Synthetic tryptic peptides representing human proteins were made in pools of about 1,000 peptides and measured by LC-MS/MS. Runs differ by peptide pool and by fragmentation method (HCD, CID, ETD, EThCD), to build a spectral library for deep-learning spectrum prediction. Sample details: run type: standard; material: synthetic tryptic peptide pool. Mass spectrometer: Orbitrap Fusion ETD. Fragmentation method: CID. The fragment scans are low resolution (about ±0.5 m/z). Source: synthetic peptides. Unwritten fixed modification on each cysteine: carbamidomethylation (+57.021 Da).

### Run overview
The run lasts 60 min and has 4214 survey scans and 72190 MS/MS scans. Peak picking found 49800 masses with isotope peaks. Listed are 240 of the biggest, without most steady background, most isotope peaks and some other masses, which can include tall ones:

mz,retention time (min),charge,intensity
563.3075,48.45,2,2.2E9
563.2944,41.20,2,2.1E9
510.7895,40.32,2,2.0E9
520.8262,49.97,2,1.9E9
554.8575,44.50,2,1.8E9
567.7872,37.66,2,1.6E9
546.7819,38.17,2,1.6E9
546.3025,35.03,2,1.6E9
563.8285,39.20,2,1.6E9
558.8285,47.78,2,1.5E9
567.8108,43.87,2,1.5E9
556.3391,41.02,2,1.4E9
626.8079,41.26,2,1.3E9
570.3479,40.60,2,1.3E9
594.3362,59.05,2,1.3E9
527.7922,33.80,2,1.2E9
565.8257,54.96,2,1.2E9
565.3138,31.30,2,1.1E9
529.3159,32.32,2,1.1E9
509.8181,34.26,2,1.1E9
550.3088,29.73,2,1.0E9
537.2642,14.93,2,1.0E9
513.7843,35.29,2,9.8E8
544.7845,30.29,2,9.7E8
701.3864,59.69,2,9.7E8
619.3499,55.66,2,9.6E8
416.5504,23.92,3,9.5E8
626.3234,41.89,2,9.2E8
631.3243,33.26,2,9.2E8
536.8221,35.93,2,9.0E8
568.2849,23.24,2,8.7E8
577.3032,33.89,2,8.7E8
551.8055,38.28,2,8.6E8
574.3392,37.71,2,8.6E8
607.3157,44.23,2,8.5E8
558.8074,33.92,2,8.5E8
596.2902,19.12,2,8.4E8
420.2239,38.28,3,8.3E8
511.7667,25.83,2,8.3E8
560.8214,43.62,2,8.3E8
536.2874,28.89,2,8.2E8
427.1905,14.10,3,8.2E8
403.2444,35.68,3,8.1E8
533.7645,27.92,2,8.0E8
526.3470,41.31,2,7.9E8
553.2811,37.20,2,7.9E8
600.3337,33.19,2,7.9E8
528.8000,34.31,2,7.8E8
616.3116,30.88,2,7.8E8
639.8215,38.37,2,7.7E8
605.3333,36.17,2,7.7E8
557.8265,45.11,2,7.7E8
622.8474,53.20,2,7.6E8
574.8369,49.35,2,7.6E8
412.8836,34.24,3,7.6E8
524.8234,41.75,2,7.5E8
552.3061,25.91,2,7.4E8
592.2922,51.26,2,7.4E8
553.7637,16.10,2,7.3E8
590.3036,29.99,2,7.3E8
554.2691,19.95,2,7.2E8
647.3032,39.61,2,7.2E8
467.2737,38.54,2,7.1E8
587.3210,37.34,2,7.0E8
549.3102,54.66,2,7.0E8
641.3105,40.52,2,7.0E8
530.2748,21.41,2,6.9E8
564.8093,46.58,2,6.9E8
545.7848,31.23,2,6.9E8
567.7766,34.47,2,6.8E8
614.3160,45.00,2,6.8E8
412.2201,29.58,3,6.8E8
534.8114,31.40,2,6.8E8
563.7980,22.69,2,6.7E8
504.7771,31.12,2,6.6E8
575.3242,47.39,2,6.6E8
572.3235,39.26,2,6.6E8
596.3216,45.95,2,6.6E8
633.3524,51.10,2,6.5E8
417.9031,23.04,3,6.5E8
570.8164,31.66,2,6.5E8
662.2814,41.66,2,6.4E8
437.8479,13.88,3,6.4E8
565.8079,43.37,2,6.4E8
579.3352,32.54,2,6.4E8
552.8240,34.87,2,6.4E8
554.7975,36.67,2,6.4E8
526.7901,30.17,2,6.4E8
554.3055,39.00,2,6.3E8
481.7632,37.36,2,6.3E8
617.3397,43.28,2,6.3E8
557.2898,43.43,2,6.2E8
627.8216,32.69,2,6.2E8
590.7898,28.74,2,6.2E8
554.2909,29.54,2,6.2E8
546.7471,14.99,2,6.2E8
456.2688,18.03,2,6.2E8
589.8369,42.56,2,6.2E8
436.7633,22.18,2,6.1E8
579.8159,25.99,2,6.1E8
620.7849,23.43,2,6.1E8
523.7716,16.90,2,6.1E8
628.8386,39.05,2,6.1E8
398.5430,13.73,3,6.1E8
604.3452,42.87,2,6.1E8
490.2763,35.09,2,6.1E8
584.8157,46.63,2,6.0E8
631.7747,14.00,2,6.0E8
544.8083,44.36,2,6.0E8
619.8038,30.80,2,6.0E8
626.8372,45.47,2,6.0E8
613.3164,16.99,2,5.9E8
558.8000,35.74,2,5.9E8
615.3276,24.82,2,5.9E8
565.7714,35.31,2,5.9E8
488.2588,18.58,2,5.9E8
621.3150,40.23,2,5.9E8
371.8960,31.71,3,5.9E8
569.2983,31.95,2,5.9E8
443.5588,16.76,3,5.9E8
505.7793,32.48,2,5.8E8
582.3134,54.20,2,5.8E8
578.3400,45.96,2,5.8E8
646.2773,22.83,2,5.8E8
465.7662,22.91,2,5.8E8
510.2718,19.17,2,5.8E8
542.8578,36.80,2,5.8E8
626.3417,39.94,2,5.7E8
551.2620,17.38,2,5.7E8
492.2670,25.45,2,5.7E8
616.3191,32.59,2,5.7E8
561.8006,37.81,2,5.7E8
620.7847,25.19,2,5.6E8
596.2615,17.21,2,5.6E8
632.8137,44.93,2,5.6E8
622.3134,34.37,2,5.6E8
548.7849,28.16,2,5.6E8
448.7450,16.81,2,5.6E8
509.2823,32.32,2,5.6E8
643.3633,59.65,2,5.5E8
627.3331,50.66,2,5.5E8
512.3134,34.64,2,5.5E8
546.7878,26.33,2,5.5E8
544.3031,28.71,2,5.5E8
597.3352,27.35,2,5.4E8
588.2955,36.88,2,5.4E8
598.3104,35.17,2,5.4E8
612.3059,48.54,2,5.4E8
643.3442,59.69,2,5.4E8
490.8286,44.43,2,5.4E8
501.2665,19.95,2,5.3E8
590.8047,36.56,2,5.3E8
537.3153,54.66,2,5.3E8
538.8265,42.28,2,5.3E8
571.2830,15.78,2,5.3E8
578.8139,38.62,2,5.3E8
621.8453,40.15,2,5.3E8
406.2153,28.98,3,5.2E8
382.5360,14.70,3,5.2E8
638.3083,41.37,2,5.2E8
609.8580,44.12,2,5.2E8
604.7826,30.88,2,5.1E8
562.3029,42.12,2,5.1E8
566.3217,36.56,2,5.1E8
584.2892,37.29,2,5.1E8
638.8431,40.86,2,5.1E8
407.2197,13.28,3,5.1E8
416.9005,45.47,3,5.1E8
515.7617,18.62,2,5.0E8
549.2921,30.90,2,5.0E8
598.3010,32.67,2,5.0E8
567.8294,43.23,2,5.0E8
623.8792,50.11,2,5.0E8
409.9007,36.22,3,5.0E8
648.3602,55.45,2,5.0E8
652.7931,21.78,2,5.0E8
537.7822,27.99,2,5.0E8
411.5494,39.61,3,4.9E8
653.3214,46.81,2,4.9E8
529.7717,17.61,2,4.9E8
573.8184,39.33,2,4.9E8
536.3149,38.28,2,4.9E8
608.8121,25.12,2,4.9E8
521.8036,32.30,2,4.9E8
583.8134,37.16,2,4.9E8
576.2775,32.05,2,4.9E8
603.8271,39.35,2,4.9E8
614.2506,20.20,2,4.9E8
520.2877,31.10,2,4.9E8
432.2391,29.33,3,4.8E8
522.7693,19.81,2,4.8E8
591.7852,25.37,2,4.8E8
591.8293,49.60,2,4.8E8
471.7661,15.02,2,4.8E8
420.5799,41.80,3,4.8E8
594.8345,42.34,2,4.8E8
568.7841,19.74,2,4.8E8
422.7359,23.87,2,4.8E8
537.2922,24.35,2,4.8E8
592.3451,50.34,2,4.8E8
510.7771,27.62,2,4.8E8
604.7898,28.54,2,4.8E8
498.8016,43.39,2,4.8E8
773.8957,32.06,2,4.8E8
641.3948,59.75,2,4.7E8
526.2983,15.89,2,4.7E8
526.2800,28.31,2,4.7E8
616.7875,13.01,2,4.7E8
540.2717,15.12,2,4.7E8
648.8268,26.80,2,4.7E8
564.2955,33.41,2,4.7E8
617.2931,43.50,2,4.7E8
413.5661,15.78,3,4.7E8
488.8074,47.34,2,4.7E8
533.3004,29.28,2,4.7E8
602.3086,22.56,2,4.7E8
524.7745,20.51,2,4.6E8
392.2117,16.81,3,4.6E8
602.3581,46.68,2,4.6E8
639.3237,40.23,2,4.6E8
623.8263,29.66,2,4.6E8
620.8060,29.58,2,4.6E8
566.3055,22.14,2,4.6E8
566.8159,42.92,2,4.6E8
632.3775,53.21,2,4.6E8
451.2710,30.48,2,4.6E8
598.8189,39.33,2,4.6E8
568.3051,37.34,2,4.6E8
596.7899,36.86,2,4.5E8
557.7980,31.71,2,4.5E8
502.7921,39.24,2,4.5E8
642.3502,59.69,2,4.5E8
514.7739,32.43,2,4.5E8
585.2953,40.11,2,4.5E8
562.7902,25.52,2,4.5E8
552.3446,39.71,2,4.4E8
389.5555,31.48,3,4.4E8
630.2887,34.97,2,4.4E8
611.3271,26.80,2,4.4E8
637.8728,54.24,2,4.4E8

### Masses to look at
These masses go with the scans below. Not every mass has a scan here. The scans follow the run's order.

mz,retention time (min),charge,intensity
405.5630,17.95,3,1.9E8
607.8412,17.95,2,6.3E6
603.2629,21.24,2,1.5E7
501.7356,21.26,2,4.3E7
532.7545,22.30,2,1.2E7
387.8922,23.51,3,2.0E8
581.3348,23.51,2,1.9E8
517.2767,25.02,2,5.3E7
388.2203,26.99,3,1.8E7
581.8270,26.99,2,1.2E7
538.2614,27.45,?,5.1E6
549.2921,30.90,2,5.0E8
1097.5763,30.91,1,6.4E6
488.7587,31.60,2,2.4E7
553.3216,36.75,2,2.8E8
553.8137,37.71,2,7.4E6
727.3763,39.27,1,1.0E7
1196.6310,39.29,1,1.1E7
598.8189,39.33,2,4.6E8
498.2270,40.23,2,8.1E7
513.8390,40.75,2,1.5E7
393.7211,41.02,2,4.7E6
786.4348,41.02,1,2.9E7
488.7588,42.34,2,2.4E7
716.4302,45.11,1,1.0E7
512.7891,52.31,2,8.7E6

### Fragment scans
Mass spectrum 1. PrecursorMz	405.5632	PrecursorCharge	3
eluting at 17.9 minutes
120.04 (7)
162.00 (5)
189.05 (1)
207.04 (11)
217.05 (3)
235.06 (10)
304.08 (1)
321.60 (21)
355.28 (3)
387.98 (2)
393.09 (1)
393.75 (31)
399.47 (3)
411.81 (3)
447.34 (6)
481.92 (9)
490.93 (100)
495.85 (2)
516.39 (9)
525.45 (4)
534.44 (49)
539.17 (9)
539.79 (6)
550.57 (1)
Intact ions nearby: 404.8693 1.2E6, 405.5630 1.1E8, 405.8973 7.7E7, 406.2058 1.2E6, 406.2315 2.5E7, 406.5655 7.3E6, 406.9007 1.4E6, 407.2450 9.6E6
Matched peaks:
| m/z | ion |
|---|---|
| 355.28 | y5²⁺ |
| 411.81 | y6²⁺ |
| 447.34 | y7²⁺ |
| 490.93 | y8²⁺ |
| 534.44 | y9²⁺ |
| 235.06 | b2 |
| 481.92 | y8-H2O²⁺ |
| 525.45 | y9-H2O²⁺ |
| 217.05 | b2-H2O |
| 207.04 | a2 |
Assignment: FSSALIRHQR - firm

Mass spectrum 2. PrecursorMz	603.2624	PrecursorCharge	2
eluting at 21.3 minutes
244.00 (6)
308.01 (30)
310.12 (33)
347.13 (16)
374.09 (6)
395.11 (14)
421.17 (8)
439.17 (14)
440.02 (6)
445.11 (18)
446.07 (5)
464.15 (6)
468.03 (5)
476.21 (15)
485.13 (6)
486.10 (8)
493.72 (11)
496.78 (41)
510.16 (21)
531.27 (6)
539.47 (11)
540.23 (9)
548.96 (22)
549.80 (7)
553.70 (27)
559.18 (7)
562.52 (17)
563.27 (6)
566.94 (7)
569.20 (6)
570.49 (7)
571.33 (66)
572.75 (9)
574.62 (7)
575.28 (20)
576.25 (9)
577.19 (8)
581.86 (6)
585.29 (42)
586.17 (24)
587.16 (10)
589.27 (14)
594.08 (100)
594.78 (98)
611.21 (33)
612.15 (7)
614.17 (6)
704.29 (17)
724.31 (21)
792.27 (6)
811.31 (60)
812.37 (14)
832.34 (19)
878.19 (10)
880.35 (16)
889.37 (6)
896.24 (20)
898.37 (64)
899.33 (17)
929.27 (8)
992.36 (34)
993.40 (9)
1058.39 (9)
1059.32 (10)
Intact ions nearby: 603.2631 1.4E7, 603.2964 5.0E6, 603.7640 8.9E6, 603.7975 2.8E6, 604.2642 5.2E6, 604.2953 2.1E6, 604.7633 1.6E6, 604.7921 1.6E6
Matched peaks:
| m/z | ion |
|---|---|
| 310.12 | y2 |
| 439.17 | y3 |
| 510.16 | y4 |
| 611.21 | y5 |
| 724.31 | y6 |
| 811.31 | y7 |
| 898.37 | y8 |
| 1058.39 | y9 |
| 308.01 | b2 |
| 395.11 | b3 |
| 896.24 | b8 |
| 1059.32 | b9 |
| 421.17 | y3-H2O |
| 880.35 | y8-H2O |
| 464.15 | b4-H2O |
| 878.19 | b8-H2O |
| 594.08 | p-H2O²⁺ |
| 440.02 | y3 iso1 |
| 612.15 | y5 iso1 |
| 812.37 | y7 iso1 |
| 899.33 | y8 iso1 |
Assignment: M[Oxidation]CSSLTAEYK - firm

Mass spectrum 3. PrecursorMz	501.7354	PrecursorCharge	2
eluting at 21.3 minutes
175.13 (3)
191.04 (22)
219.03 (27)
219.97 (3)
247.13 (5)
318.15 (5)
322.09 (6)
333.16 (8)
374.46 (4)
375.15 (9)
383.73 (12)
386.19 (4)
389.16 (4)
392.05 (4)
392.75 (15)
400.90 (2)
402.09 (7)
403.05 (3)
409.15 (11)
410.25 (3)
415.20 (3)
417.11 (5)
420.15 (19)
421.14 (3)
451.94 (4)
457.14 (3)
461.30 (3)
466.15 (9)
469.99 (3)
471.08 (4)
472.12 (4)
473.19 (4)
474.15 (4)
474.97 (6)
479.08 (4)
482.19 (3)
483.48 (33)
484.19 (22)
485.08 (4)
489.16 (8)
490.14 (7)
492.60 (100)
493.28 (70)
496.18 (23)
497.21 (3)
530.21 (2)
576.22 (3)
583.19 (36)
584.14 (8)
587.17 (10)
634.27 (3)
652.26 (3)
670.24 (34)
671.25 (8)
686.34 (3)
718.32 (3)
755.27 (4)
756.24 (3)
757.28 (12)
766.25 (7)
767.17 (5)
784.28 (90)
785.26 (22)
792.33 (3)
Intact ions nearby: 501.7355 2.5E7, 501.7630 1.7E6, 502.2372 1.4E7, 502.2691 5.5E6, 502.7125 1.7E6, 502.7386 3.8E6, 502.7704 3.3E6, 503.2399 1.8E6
Matched peaks:
| m/z | ion |
|---|---|
| 175.13 | y1 |
| 322.09 | y2 |
| 409.15 | y3 |
| 496.18 | y4 |
| 583.19 | y5 |
| 670.24 | y6 |
| 784.28 | y7 |
| 392.75 | y7²⁺ |
| 466.15 | y8²⁺ |
| 219.03 | b2 |
| 333.16 | b3 |
| 420.15 | b4 |
| 652.26 | y6-H2O |
| 766.25 | y7-H2O |
| 383.73 | y7-H2O²⁺ |
| 402.09 | b4-H2O |
| 489.16 | b5-H2O |
| 576.22 | b6-H2O |
| 191.04 | a2 |
| 492.60 | p-H2O²⁺ |
| 410.25 | y3 iso1 |
| 421.14 | b4 iso1 |
| 497.21 | y4 iso1 |
| 584.14 | y5 iso1 |
| 671.25 | y6 iso1 |
| 785.26 | y7 iso1 |
Assignment: AFNSSSSFR - firm

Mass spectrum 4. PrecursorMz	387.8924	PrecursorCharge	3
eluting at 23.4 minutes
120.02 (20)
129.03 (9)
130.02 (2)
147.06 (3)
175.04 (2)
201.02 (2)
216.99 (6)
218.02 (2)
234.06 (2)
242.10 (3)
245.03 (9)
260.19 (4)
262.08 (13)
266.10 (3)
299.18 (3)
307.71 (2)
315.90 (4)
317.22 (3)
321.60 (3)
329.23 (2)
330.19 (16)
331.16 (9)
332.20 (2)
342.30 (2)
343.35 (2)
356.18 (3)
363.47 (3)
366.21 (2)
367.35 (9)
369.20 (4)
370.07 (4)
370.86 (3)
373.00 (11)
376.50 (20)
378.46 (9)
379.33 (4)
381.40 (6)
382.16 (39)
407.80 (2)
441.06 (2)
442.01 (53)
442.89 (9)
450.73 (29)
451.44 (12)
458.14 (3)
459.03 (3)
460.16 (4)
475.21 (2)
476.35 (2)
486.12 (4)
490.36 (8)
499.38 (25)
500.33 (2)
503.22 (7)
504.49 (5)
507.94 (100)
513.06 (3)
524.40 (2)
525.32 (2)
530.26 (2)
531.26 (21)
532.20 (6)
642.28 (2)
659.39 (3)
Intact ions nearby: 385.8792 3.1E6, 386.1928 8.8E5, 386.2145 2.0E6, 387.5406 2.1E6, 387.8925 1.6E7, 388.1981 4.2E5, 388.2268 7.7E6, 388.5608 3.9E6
Matched peaks:
| m/z | ion |
|---|---|
| 147.06 | y1 |
| 331.16 | y3 |
| 460.16 | y4 |
| 531.26 | y5 |
| 266.10 | y5²⁺ |
| 659.39 | y6 |
| 330.19 | y6²⁺ |
| 450.73 | y8²⁺ |
| 507.94 | y9²⁺ |
| 262.08 | b2 |
| 503.22 | b4 |
| 129.03 | y1-H2O |
| 245.03 | b2-NH3 |
| 499.38 | b9-H2O²⁺ or y9-NH3²⁺ |
| 382.16 | p-H2O³⁺ |
| 120.02 | F immonium |
| 532.20 | y5 iso1 |
Assignment: FNQIKAELAK - firm

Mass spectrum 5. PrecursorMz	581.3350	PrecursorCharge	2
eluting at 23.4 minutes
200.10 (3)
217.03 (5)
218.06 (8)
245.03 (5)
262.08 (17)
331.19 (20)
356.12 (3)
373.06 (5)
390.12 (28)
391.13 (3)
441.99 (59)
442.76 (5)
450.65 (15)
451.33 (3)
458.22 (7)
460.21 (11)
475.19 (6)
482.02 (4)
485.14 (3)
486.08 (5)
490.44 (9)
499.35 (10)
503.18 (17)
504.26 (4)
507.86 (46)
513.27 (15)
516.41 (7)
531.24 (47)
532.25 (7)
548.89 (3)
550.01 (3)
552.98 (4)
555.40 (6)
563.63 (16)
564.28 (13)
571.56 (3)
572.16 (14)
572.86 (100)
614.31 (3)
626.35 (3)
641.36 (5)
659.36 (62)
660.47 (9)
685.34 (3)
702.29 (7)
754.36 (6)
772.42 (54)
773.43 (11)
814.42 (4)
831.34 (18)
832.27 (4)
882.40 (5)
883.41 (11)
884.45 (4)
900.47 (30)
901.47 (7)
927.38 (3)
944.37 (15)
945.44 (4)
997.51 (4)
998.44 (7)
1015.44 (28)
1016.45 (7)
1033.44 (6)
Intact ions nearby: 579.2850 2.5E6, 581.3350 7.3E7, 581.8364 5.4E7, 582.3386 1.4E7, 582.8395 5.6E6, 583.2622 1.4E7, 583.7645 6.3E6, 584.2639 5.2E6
The same neutral mass as scan 4, at another charge and at about the same time. The peaks in common include scan 4's b2, b4, y3, y4, y5, y6, y8²⁺ and y9²⁺.
Matched peaks:
| m/z | ion |
|---|---|
| 218.06 | y2 |
| 331.19 | y3 |
| 460.21 | y4 |
| 531.24 | y5 |
| 659.36 | y6 |
| 772.42 | y7 |
| 900.47 | y8 |
| 450.65 | y8²⁺ |
| 507.86 | y9²⁺ |
| 262.08 | b2 |
| 390.12 | b3 |
| 503.18 | b4 |
| 702.29 | b6 |
| 831.34 | b7 |
| 944.37 | b8 |
| 1015.44 | b9 |
| 200.10 | y2-H2O |
| 513.27 | y5-H2O |
| 641.36 | y6-H2O |
| 754.36 | y7-H2O |
| 882.40 | y8-H2O |
| 883.41 | y8-NH3 |
| 245.03 | b2-NH3 |
| 373.06 | b3-NH3 |
| 485.14 | b4-H2O |
| 486.08 | b4-NH3 |
| 614.31 | b5-NH3 |
| 685.34 | b6-NH3 |
| 814.42 | b7-NH3 |
| 927.38 | b8-NH3 |
| 998.44 | b9-NH3 |
| 475.19 | a4 |
| 572.16 | p-H2O²⁺ |
| 391.13 | b3 iso1 |
| 504.26 | b4 iso1 |
| 532.25 | y5 iso1 |
| 660.47 | y6 iso1 |
| 773.43 | y7 iso1 |
| 832.27 | b7 iso1 |
| 884.45 | y8-NH3 iso1 |
| 901.47 | y8 iso1 |
| 945.44 | b8 iso1 |
| 1016.45 | b9 iso1 |
Assignment: FNQIKAELAK - firm

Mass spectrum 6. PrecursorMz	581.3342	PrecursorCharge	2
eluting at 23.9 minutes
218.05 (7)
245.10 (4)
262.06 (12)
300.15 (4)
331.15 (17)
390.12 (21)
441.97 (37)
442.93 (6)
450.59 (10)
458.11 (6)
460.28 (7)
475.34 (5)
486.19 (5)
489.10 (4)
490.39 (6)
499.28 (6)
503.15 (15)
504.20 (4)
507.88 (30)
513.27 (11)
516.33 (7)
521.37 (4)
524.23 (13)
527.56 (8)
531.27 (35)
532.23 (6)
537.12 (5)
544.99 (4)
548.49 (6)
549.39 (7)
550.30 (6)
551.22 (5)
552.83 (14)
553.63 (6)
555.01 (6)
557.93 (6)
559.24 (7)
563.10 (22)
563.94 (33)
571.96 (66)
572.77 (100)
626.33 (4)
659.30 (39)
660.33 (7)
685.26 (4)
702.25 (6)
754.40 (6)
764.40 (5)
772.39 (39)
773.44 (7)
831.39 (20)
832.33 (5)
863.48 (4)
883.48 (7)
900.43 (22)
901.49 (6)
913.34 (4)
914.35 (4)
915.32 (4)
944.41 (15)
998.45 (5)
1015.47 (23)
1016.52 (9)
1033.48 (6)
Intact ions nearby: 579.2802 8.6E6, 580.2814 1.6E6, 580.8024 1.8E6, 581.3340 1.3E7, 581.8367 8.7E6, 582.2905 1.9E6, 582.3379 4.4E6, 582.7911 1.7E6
Same neutral mass as scan 4, in a different charge state. Shared peaks include that scan's b2, b4, y3, y4, y5, y6, y8²⁺ and y9²⁺.
Matched peaks:
| m/z | ion |
|---|---|
| 218.05 | y2 |
| 331.15 | y3 |
| 460.28 | y4 |
| 531.27 | y5 |
| 659.30 | y6 |
| 772.39 | y7 |
| 900.43 | y8 |
| 450.59 | y8²⁺ |
| 507.88 | y9²⁺ |
| 262.06 | b2 |
| 390.12 | b3 |
| 503.15 | b4 |
| 702.25 | b6 |
| 831.39 | b7 |
| 944.41 | b8 |
| 1015.47 | b9 |
| 513.27 | y5-H2O |
| 754.40 | y7-H2O |
| 883.48 | y8-NH3 |
| 245.10 | b2-NH3 |
| 486.19 | b4-NH3 |
| 685.26 | b6-NH3 |
| 998.45 | b9-NH3 |
| 571.96 | p-H2O²⁺ |
| 504.20 | b4 iso1 |
| 532.23 | y5 iso1 |
| 660.33 | y6 iso1 |
| 773.44 | y7 iso1 |
| 832.33 | b7 iso1 |
| 901.49 | y8 iso1 |
| 1016.52 | b9 iso1 |
Assignment: FNQIKAELAK - firm

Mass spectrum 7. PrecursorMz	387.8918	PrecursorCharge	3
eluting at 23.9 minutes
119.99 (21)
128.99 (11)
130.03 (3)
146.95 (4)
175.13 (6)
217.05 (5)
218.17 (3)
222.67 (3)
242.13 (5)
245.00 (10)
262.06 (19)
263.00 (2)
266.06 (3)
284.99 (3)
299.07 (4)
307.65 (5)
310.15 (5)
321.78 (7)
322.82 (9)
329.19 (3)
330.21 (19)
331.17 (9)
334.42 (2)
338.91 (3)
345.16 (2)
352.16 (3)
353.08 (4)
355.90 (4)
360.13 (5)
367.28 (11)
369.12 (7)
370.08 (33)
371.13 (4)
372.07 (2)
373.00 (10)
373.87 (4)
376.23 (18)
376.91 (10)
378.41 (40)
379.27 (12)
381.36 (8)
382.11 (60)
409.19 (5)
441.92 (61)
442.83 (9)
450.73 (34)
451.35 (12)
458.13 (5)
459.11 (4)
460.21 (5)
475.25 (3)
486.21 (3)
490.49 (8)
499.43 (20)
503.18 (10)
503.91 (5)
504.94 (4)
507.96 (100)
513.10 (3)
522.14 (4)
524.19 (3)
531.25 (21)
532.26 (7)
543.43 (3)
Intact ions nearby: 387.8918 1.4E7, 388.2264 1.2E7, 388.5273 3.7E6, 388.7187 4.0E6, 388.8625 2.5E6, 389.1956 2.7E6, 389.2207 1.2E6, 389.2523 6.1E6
Same neutral mass as scan 6, in a different charge state and at about the same time. The peaks in common include scan 6's b2, b4, y4, y5, y8²⁺ and y9²⁺.
Matched peaks:
| m/z | ion |
|---|---|
| 460.21 | y4 |
| 531.25 | y5 |
| 330.21 | y6²⁺ |
| 450.73 | y8²⁺ |
| 507.96 | y9²⁺ |
| 262.06 | b2 |
| 503.18 | b4 |
| 128.99 | y1-H2O |
| 245.00 | b2-NH3 |
| 373.00 | b3-NH3 |
| 382.11 | p-H2O³⁺ |
| 119.99 | F immonium |
| 532.26 | y5 iso1 |
Assignment: FNQIKAELAK - firm

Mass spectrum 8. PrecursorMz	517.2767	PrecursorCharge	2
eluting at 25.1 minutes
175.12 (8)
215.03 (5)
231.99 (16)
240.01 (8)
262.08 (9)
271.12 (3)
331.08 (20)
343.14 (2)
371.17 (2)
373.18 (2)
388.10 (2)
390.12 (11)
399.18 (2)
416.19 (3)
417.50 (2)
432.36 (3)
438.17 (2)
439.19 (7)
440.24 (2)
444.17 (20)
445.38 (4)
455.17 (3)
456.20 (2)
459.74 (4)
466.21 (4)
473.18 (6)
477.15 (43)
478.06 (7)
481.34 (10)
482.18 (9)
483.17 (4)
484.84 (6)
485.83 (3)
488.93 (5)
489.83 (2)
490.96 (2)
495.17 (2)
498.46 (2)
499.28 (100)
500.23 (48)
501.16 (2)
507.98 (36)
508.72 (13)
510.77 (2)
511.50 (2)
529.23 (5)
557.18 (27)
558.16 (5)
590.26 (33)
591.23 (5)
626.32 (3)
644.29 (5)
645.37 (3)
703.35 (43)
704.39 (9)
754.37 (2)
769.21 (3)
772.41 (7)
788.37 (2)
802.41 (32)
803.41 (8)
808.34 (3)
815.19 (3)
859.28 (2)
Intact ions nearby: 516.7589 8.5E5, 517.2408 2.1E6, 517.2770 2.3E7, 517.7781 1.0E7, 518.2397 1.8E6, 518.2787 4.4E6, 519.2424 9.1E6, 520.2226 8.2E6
Matched peaks:
| m/z | ion |
|---|---|
| 175.12 | y1 |
| 262.08 | y2 |
| 390.12 | y3 |
| 477.15 | y4 |
| 590.26 | y5 |
| 703.35 | y6 |
| 802.41 | y7 |
| 231.99 | b2 |
| 331.08 | b3 |
| 444.17 | b4 |
| 557.18 | b5 |
| 644.29 | b6 |
| 772.41 | b7 |
| 859.28 | b8 |
| 626.32 | b6-H2O |
| 754.37 | b7-H2O |
| 416.19 | a4 |
| 529.23 | a5 |
| 507.98 | p-H2O²⁺ |
| 478.06 | y4 iso1 |
| 558.16 | b5 iso1 |
| 591.23 | y5 iso1 |
| 645.37 | b6 iso1 |
| 704.39 | y6 iso1 |
| 803.41 | y7 iso1 |
Assignment: ACVLLSQSR - firm

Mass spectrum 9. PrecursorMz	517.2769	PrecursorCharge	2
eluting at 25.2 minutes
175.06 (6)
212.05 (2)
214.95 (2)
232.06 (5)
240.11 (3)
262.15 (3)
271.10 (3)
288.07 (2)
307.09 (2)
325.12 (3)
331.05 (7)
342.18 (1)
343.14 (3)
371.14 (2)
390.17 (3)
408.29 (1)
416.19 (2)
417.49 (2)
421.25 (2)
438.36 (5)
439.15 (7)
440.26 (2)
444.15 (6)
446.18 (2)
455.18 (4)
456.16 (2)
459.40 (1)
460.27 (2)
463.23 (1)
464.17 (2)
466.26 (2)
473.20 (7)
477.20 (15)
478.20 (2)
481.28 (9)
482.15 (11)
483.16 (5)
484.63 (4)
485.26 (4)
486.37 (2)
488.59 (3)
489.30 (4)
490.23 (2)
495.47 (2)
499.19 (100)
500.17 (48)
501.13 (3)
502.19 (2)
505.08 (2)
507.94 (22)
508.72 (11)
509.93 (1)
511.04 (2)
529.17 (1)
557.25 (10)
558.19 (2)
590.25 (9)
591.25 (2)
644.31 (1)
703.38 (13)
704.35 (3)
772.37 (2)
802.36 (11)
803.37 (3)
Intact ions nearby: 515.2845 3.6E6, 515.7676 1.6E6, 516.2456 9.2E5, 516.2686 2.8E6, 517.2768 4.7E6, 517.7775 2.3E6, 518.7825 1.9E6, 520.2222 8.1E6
Same precursor as scan 8 and at about the same time. Recurring here: that scan's b5, y1, y2, y3, y4, y5, y6 and y7.
Matched peaks:
| m/z | ion |
|---|---|
| 175.06 | y1 |
| 262.15 | y2 |
| 390.17 | y3 |
| 477.20 | y4 |
| 590.25 | y5 |
| 703.38 | y6 |
| 802.36 | y7 |
| 482.15 | y8²⁺ |
| 232.06 | b2 |
| 331.05 | b3 |
| 444.15 | b4 |
| 557.25 | b5 |
| 416.19 | a4 |
| 507.94 | p-H2O²⁺ |
| 478.20 | y4 iso1 |
| 558.19 | b5 iso1 |
| 591.25 | y5 iso1 |
| 704.35 | y6 iso1 |
| 803.37 | y7 iso1 |
Assignment: ACVLLSQSR - firm

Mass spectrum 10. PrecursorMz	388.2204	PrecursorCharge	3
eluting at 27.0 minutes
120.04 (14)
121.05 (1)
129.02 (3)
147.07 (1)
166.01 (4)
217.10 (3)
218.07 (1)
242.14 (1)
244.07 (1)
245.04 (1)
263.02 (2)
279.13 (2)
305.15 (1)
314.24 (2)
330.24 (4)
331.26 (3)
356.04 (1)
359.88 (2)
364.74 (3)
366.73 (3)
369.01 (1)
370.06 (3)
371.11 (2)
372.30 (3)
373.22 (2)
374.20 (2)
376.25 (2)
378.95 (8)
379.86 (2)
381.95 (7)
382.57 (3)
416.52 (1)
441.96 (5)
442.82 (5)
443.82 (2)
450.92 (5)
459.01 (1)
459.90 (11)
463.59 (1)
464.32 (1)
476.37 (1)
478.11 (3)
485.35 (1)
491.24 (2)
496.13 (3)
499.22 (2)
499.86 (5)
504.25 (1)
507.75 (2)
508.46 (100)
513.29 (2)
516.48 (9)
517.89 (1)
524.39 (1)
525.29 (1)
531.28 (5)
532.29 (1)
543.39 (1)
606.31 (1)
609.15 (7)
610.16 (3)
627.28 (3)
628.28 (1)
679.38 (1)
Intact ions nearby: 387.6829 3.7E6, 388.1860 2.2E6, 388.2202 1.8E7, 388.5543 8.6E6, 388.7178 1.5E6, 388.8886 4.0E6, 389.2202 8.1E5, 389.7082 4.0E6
Compared with scan 4, this peptide measures about 0.98 Da heavier. The peaks in common include that scan's y5, y6²⁺ and y8²⁺.
Matched peaks:
| m/z | ion |
|---|---|
| 531.28 | y5 |
| 330.24 | y6²⁺ |
| 450.92 | y8²⁺ |
| 508.46 | y9²⁺ |
| 263.02 | b2 |
| 120.04 | F immonium |
| 532.29 | y5 iso1 |
Assignment: FN[Deamidated]QIKAELAK - good; FNQ[Deamidated]IKAELAK - speculative

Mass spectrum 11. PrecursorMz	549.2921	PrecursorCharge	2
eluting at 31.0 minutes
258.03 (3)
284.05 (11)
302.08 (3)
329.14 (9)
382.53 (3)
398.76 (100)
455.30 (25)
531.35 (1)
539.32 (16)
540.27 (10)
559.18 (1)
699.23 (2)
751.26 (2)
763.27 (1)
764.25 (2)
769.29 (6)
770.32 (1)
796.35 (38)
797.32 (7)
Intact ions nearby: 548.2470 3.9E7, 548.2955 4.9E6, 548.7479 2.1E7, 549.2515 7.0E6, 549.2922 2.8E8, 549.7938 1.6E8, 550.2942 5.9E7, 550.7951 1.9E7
Matched peaks:
| m/z | ion |
|---|---|
| 329.14 | y3 |
| 539.32 | y5 |
| 699.23 | y6 |
| 796.35 | y7 |
| 398.76 | y7²⁺ |
| 455.30 | y8²⁺ |
| 302.08 | b3 |
| 559.18 | b5 |
| 769.29 | b7 |
| 284.05 | b3-H2O |
| 751.26 | b7-H2O |
| 770.32 | b7 iso1 |
| 797.32 | y7 iso1 |
Assignment: TSLPCPLPGR - firm

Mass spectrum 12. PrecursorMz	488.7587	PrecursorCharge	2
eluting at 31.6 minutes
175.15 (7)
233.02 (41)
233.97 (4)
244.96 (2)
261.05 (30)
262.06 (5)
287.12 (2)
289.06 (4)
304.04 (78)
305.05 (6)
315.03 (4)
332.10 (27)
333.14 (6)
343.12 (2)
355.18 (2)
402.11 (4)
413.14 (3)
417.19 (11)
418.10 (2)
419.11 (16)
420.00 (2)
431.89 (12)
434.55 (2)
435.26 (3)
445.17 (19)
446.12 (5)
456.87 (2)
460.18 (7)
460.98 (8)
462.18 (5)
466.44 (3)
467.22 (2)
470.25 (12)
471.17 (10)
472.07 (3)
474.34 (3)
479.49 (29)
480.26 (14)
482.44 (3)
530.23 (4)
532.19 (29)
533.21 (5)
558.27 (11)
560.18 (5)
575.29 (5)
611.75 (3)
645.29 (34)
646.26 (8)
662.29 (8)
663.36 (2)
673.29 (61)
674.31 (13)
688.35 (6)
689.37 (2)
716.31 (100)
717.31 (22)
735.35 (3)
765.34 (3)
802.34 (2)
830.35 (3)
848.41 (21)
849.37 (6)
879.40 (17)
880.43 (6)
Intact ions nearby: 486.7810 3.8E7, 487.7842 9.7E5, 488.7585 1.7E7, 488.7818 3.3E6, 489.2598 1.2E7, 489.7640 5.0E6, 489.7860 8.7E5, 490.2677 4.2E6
Matched peaks:
| m/z | ion |
|---|---|
| 175.15 | y1 |
| 419.11 | y3 |
| 532.19 | y4 |
| 645.29 | y5 |
| 716.31 | y6 |
| 879.40 | y7 |
| 261.05 | b2 |
| 332.10 | b3 |
| 445.17 | b4 |
| 558.27 | b5 |
| 673.29 | b6 |
| 802.34 | b7 |
| 287.12 | y2-NH3 |
| 402.11 | y3-NH3 |
| 233.02 | a2 |
| 417.19 | a4 |
| 530.23 | a5 |
| 304.04 | y2 or a3 |
| 479.49 | p-H2O²⁺ |
| 420.00 | y3 iso1 |
| 446.12 | b4 iso1 |
| 533.21 | y4 iso1 |
| 646.26 | y5 iso1 |
| 674.31 | b6 iso1 |
| 717.31 | y6 iso1 |
| 880.43 | y7 iso1 |
Assignment: PYALLDER - firm

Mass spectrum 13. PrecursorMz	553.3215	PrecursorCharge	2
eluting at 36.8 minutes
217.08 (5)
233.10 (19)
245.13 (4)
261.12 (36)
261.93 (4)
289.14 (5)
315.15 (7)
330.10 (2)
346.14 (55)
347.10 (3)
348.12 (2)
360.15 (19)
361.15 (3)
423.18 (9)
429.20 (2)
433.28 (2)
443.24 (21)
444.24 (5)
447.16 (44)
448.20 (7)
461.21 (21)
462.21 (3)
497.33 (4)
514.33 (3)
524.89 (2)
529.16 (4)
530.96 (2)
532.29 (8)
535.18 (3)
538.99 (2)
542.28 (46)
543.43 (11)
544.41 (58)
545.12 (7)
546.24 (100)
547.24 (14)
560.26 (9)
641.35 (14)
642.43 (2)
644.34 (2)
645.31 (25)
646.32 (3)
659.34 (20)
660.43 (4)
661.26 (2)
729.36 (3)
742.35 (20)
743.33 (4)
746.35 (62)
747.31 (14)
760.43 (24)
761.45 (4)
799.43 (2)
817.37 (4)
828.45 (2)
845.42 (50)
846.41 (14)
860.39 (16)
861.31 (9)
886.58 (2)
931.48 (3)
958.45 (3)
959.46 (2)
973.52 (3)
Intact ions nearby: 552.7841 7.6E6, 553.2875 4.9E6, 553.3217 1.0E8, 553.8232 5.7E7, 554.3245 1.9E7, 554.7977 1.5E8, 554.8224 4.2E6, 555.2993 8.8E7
Matched peaks:
| m/z | ion |
|---|---|
| 289.14 | y2 |
| 346.14 | y3 |
| 447.16 | y4 |
| 546.24 | y5 |
| 645.31 | y6 |
| 746.35 | y7 |
| 845.42 | y8 |
| 423.18 | y8²⁺ |
| 958.45 | y9 |
| 261.12 | b2 |
| 360.15 | b3 |
| 461.21 | b4 |
| 560.26 | b5 |
| 659.34 | b6 |
| 760.43 | b7 |
| 817.37 | b8 |
| 931.48 | b9 |
| 429.20 | y4-H2O |
| 529.16 | y5-NH3 |
| 729.36 | y7-NH3 |
| 443.24 | b4-H2O |
| 542.28 | b5-H2O |
| 641.35 | b6-H2O |
| 742.35 | b7-H2O |
| 799.43 | b8-H2O |
| 233.10 | a2 |
| 433.28 | a4 |
| 532.29 | a5 |
| 544.41 | p-H2O²⁺ |
| 361.15 | b3 iso1 |
| 444.24 | b4-H2O iso1 |
| 448.20 | y4 iso1 |
| 462.21 | b4 iso1 |
| 543.43 | b5-H2O iso1 |
| 547.24 | y5 iso1 |
| 642.43 | b6-H2O iso1 |
| 646.32 | y6 iso1 |
| 660.43 | b6 iso1 |
| 743.33 | b7-H2O iso1 |
| 747.31 | y7 iso1 |
| 761.45 | b7 iso1 |
| 846.41 | y8 iso1 |
| 959.46 | y9 iso1 |
Assignment: FLVTVVTGNR - firm

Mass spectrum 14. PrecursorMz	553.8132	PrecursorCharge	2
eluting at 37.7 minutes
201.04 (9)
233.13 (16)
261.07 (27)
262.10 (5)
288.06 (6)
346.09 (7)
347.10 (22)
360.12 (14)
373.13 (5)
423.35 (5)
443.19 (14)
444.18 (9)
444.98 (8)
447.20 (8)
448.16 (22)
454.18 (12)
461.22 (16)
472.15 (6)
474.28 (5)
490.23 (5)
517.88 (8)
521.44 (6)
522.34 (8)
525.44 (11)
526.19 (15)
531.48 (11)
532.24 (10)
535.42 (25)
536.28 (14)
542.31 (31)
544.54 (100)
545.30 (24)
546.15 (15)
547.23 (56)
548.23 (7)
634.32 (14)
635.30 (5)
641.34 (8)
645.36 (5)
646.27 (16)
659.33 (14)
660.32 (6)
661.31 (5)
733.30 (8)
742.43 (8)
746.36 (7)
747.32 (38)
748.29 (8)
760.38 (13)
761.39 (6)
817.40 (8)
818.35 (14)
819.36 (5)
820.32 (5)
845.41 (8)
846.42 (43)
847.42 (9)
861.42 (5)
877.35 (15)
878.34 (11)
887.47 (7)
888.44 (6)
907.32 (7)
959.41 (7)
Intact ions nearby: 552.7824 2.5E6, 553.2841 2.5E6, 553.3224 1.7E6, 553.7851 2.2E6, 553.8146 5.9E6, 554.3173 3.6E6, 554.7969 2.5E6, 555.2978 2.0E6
Against scan 13, the neutral mass is about 0.98 Da heavier. Shared peaks include scan 13's b2, b3, b4, b6, b7 and b8.
Matched peaks:
| m/z | ion |
|---|---|
| 347.10 | y3 |
| 448.16 | y4 |
| 547.23 | y5 |
| 646.27 | y6 |
| 747.32 | y7 |
| 846.42 | y8 |
| 959.41 | y9 |
| 261.07 | b2 |
| 360.12 | b3 |
| 461.22 | b4 |
| 659.33 | b6 |
| 760.38 | b7 |
| 817.40 | b8 |
| 443.19 | b4-H2O |
| 542.31 | b5-H2O |
| 641.34 | b6-H2O |
| 742.43 | b7-H2O |
| 233.13 | a2 |
| 544.54 | p-H2O²⁺ |
| 548.23 | y5 iso1 |
| 660.32 | b6 iso1 |
| 748.29 | y7 iso1 |
| 761.39 | b7 iso1 |
| 847.42 | y8 iso1 |
Assignment: FLVTVVTGN[Deamidated]R - good

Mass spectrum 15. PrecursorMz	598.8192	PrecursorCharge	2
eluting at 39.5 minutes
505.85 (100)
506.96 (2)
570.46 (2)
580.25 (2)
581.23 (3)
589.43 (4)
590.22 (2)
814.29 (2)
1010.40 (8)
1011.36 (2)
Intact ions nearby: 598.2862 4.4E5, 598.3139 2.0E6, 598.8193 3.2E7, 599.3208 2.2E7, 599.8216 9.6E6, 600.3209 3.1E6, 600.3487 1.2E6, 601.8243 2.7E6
Matched peaks:
| m/z | ion |
|---|---|
| 580.25 | y4 |
| 814.29 | y6 |
| 1010.40 | y8 |
| 505.85 | y8²⁺ |
| 1011.36 | y8 iso1 |
Assignment: SVPVSFYEIR - good

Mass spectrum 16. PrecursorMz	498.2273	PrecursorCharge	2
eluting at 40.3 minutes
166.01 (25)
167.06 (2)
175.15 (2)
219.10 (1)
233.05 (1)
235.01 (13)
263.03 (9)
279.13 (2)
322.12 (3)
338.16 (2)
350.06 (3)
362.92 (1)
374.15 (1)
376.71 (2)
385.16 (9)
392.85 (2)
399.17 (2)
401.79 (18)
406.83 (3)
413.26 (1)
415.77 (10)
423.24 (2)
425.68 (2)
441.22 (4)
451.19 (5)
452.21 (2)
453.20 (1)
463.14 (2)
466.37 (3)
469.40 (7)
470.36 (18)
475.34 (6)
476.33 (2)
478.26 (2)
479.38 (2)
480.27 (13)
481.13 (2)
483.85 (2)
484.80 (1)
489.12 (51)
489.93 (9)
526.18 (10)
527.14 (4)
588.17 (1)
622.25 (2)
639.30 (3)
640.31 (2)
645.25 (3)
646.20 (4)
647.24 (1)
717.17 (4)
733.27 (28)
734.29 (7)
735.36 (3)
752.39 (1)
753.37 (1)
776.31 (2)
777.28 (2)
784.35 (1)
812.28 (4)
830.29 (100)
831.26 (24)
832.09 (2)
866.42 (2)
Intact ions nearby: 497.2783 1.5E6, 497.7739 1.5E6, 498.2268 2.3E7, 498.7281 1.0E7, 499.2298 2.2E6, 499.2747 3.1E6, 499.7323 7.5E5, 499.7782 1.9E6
Matched peaks:
| m/z | ion |
|---|---|
| 166.01 | y1 |
| 279.13 | y2 |
| 646.20 | y5 |
| 733.27 | y6 |
| 263.03 | b2 |
| 350.06 | b3 |
| 451.19 | b4 |
| 717.17 | b6 |
| 830.29 | b7 |
| 415.77 | b7²⁺ |
| 812.28 | b7-H2O |
| 235.01 | a2 |
| 322.12 | a3 |
| 489.12 | p-H2O²⁺ |
| 647.24 | y5 iso1 |
| 734.29 | y6 iso1 |
| 831.26 | b7 iso1 |
Assignment: DFSTHEIF - firm

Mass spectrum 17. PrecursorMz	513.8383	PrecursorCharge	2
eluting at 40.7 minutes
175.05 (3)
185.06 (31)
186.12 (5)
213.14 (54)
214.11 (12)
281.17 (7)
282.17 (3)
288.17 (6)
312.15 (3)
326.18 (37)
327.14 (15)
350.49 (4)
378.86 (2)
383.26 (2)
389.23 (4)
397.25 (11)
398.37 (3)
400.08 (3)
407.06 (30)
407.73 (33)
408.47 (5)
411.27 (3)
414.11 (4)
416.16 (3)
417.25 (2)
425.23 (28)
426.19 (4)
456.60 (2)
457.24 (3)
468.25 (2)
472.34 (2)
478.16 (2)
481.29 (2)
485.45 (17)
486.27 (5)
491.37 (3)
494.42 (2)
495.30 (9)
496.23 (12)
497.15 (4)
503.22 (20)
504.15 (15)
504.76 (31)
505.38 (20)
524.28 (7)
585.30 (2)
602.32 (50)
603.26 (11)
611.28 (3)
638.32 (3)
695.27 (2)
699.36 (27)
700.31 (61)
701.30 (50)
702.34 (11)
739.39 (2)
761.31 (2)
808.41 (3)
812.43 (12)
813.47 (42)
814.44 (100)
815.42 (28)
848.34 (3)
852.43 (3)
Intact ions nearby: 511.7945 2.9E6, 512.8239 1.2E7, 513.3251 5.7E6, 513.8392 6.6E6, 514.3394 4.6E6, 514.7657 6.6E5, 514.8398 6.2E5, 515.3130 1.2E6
Matched peaks:
| m/z | ion |
|---|---|
| 175.05 | y1 |
| 288.17 | y2 |
| 389.23 | y3 |
| 503.22 | y4 |
| 602.32 | y5 |
| 814.44 | y7 |
| 407.73 | y7²⁺ |
| 457.24 | y8²⁺ |
| 213.14 | b2 |
| 326.18 | b3 |
| 425.23 | b4 |
| 524.28 | b5 |
| 638.32 | b6 |
| 739.39 | b7 |
| 852.43 | b8 |
| 585.30 | y5-NH3 |
| 185.06 | a2 |
| 397.25 | a4 |
| 504.76 | p-H2O²⁺ |
| 426.19 | b4 iso1 |
| 603.26 | y5 iso1 |
| 815.42 | y7 iso1 |
Assignment: LVLVVNTLR - firm

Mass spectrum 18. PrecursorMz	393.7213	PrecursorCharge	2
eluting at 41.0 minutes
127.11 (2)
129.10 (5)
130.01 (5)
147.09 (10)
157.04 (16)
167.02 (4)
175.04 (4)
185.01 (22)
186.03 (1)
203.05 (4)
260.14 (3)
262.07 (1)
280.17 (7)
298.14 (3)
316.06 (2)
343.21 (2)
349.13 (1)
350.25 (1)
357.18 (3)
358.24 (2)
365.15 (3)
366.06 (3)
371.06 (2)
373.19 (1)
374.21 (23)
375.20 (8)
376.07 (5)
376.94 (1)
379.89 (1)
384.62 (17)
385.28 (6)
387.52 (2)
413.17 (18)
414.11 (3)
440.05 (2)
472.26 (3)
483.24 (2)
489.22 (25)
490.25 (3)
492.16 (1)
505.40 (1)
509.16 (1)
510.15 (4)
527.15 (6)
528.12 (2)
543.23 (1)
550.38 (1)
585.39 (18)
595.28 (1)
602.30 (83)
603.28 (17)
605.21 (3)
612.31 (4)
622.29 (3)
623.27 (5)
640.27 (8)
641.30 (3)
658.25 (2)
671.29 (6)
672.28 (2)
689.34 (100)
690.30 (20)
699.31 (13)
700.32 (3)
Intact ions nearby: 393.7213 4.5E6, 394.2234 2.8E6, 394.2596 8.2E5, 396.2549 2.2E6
Matched peaks:
| m/z | ion |
|---|---|
| 147.09 | y1 |
| 260.14 | y2 |
| 374.21 | y3 |
| 489.22 | y4 |
| 602.30 | y5 |
| 689.34 | y6 |
| 185.01 | b2 |
| 298.14 | b3 |
| 413.17 | b4 |
| 527.15 | b5 |
| 640.27 | b6 |
| 129.10 | y1-H2O |
| 357.18 | y3-NH3 |
| 472.26 | y4-NH3 |
| 671.29 | y6-H2O |
| 167.02 | b2-H2O |
| 280.17 | b3-H2O |
| 510.15 | b5-NH3 |
| 622.29 | b6-H2O |
| 623.27 | b6-NH3 |
| 157.04 | a2 |
| 612.31 | a6 |
| 384.62 | p-H2O²⁺ |
| 375.20 | y3 iso1 |
| 414.11 | b4 iso1 |
| 490.25 | y4 iso1 |
| 528.12 | b5 iso1 |
| 603.28 | y5 iso1 |
| 641.30 | b6 iso1 |
| 690.30 | y6 iso1 |
Assignment: PSIDNIK - firm

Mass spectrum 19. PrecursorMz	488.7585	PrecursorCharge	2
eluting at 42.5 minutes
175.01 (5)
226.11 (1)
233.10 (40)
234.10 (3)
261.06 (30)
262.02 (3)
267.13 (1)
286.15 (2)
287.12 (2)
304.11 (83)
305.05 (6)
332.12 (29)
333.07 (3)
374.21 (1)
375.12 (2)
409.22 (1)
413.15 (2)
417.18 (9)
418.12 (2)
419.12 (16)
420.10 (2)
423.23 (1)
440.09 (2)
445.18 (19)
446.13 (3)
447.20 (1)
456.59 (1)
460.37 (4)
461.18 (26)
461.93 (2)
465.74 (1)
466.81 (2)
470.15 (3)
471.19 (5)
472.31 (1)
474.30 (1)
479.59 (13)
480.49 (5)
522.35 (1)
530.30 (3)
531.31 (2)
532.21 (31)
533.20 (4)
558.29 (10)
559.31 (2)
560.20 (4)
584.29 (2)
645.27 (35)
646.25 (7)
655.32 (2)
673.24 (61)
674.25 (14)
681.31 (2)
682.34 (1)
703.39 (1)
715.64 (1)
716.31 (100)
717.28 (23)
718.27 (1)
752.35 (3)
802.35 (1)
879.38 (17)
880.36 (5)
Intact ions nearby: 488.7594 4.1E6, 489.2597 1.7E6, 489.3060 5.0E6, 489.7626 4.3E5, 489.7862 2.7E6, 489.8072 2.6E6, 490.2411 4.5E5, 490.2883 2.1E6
The same precursor as scan 12, but 11 min later. The peaks in common include that scan's b5, b6, y1, y3, y4, y5, y6 and y7.
Matched peaks:
| m/z | ion |
|---|---|
| 175.01 | y1 |
| 419.12 | y3 |
| 532.21 | y4 |
| 645.27 | y5 |
| 716.31 | y6 |
| 879.38 | y7 |
| 261.06 | b2 |
| 332.12 | b3 |
| 445.18 | b4 |
| 558.29 | b5 |
| 673.24 | b6 |
| 286.15 | y2-H2O |
| 233.10 | a2 |
| 417.18 | a4 |
| 530.30 | a5 |
| 304.11 | y2 or a3 |
| 479.59 | p-H2O²⁺ |
| 420.10 | y3 iso1 |
| 446.13 | b4 iso1 |
| 533.20 | y4 iso1 |
| 559.31 | b5 iso1 |
| 646.25 | y5 iso1 |
| 674.25 | b6 iso1 |
| 717.28 | y6 iso1 |
| 880.36 | y7 iso1 |
Assignment: PYALLDER - firm

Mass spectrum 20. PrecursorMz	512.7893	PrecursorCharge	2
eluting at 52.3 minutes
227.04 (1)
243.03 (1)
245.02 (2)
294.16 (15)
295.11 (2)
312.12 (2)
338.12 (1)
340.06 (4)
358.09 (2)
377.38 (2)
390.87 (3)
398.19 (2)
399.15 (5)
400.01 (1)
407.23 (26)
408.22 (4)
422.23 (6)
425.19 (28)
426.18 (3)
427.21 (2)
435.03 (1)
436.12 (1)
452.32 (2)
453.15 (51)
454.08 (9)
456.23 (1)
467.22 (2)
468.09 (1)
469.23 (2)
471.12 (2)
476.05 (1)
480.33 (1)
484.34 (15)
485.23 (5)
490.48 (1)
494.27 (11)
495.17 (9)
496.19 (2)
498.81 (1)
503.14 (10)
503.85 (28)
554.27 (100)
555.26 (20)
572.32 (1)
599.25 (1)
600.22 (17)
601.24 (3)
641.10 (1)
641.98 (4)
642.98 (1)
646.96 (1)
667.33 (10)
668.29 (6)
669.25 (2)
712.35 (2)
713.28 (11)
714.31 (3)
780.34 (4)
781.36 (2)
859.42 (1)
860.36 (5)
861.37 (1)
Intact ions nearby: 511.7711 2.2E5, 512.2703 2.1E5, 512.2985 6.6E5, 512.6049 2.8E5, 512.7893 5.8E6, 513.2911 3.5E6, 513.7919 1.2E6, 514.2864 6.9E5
Matched peaks: none made
Assignment: unknown

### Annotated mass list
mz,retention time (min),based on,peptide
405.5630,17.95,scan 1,FSSALIRHQR
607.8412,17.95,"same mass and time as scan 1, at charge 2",FSSALIRHQR
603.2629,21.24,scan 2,M[Oxidation]CSSLTAEYK
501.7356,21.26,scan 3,AFNSSSSFR
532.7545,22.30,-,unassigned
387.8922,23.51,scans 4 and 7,FNQIKAELAK
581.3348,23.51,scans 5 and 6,FNQIKAELAK
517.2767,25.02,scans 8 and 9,ACVLLSQSR
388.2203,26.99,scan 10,FN[Deamidated]QIKAELAK (site uncertain)
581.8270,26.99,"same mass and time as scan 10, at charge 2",FN[Deamidated]QIKAELAK (site uncertain)
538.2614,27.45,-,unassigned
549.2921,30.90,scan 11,TSLPCPLPGR
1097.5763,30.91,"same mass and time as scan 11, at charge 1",TSLPCPLPGR
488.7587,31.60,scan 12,PYALLDER
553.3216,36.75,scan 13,FLVTVVTGNR
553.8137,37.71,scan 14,FLVTVVTGN[Deamidated]R
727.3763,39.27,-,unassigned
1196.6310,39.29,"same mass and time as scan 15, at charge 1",SVPVSFYEIR
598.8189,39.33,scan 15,SVPVSFYEIR
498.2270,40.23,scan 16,DFSTHEIF
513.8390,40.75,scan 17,LVLVVNTLR
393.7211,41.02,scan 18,PSIDNIK
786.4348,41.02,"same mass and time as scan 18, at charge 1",PSIDNIK
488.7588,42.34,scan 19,PYALLDER
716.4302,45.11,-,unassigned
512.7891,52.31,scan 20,unassigned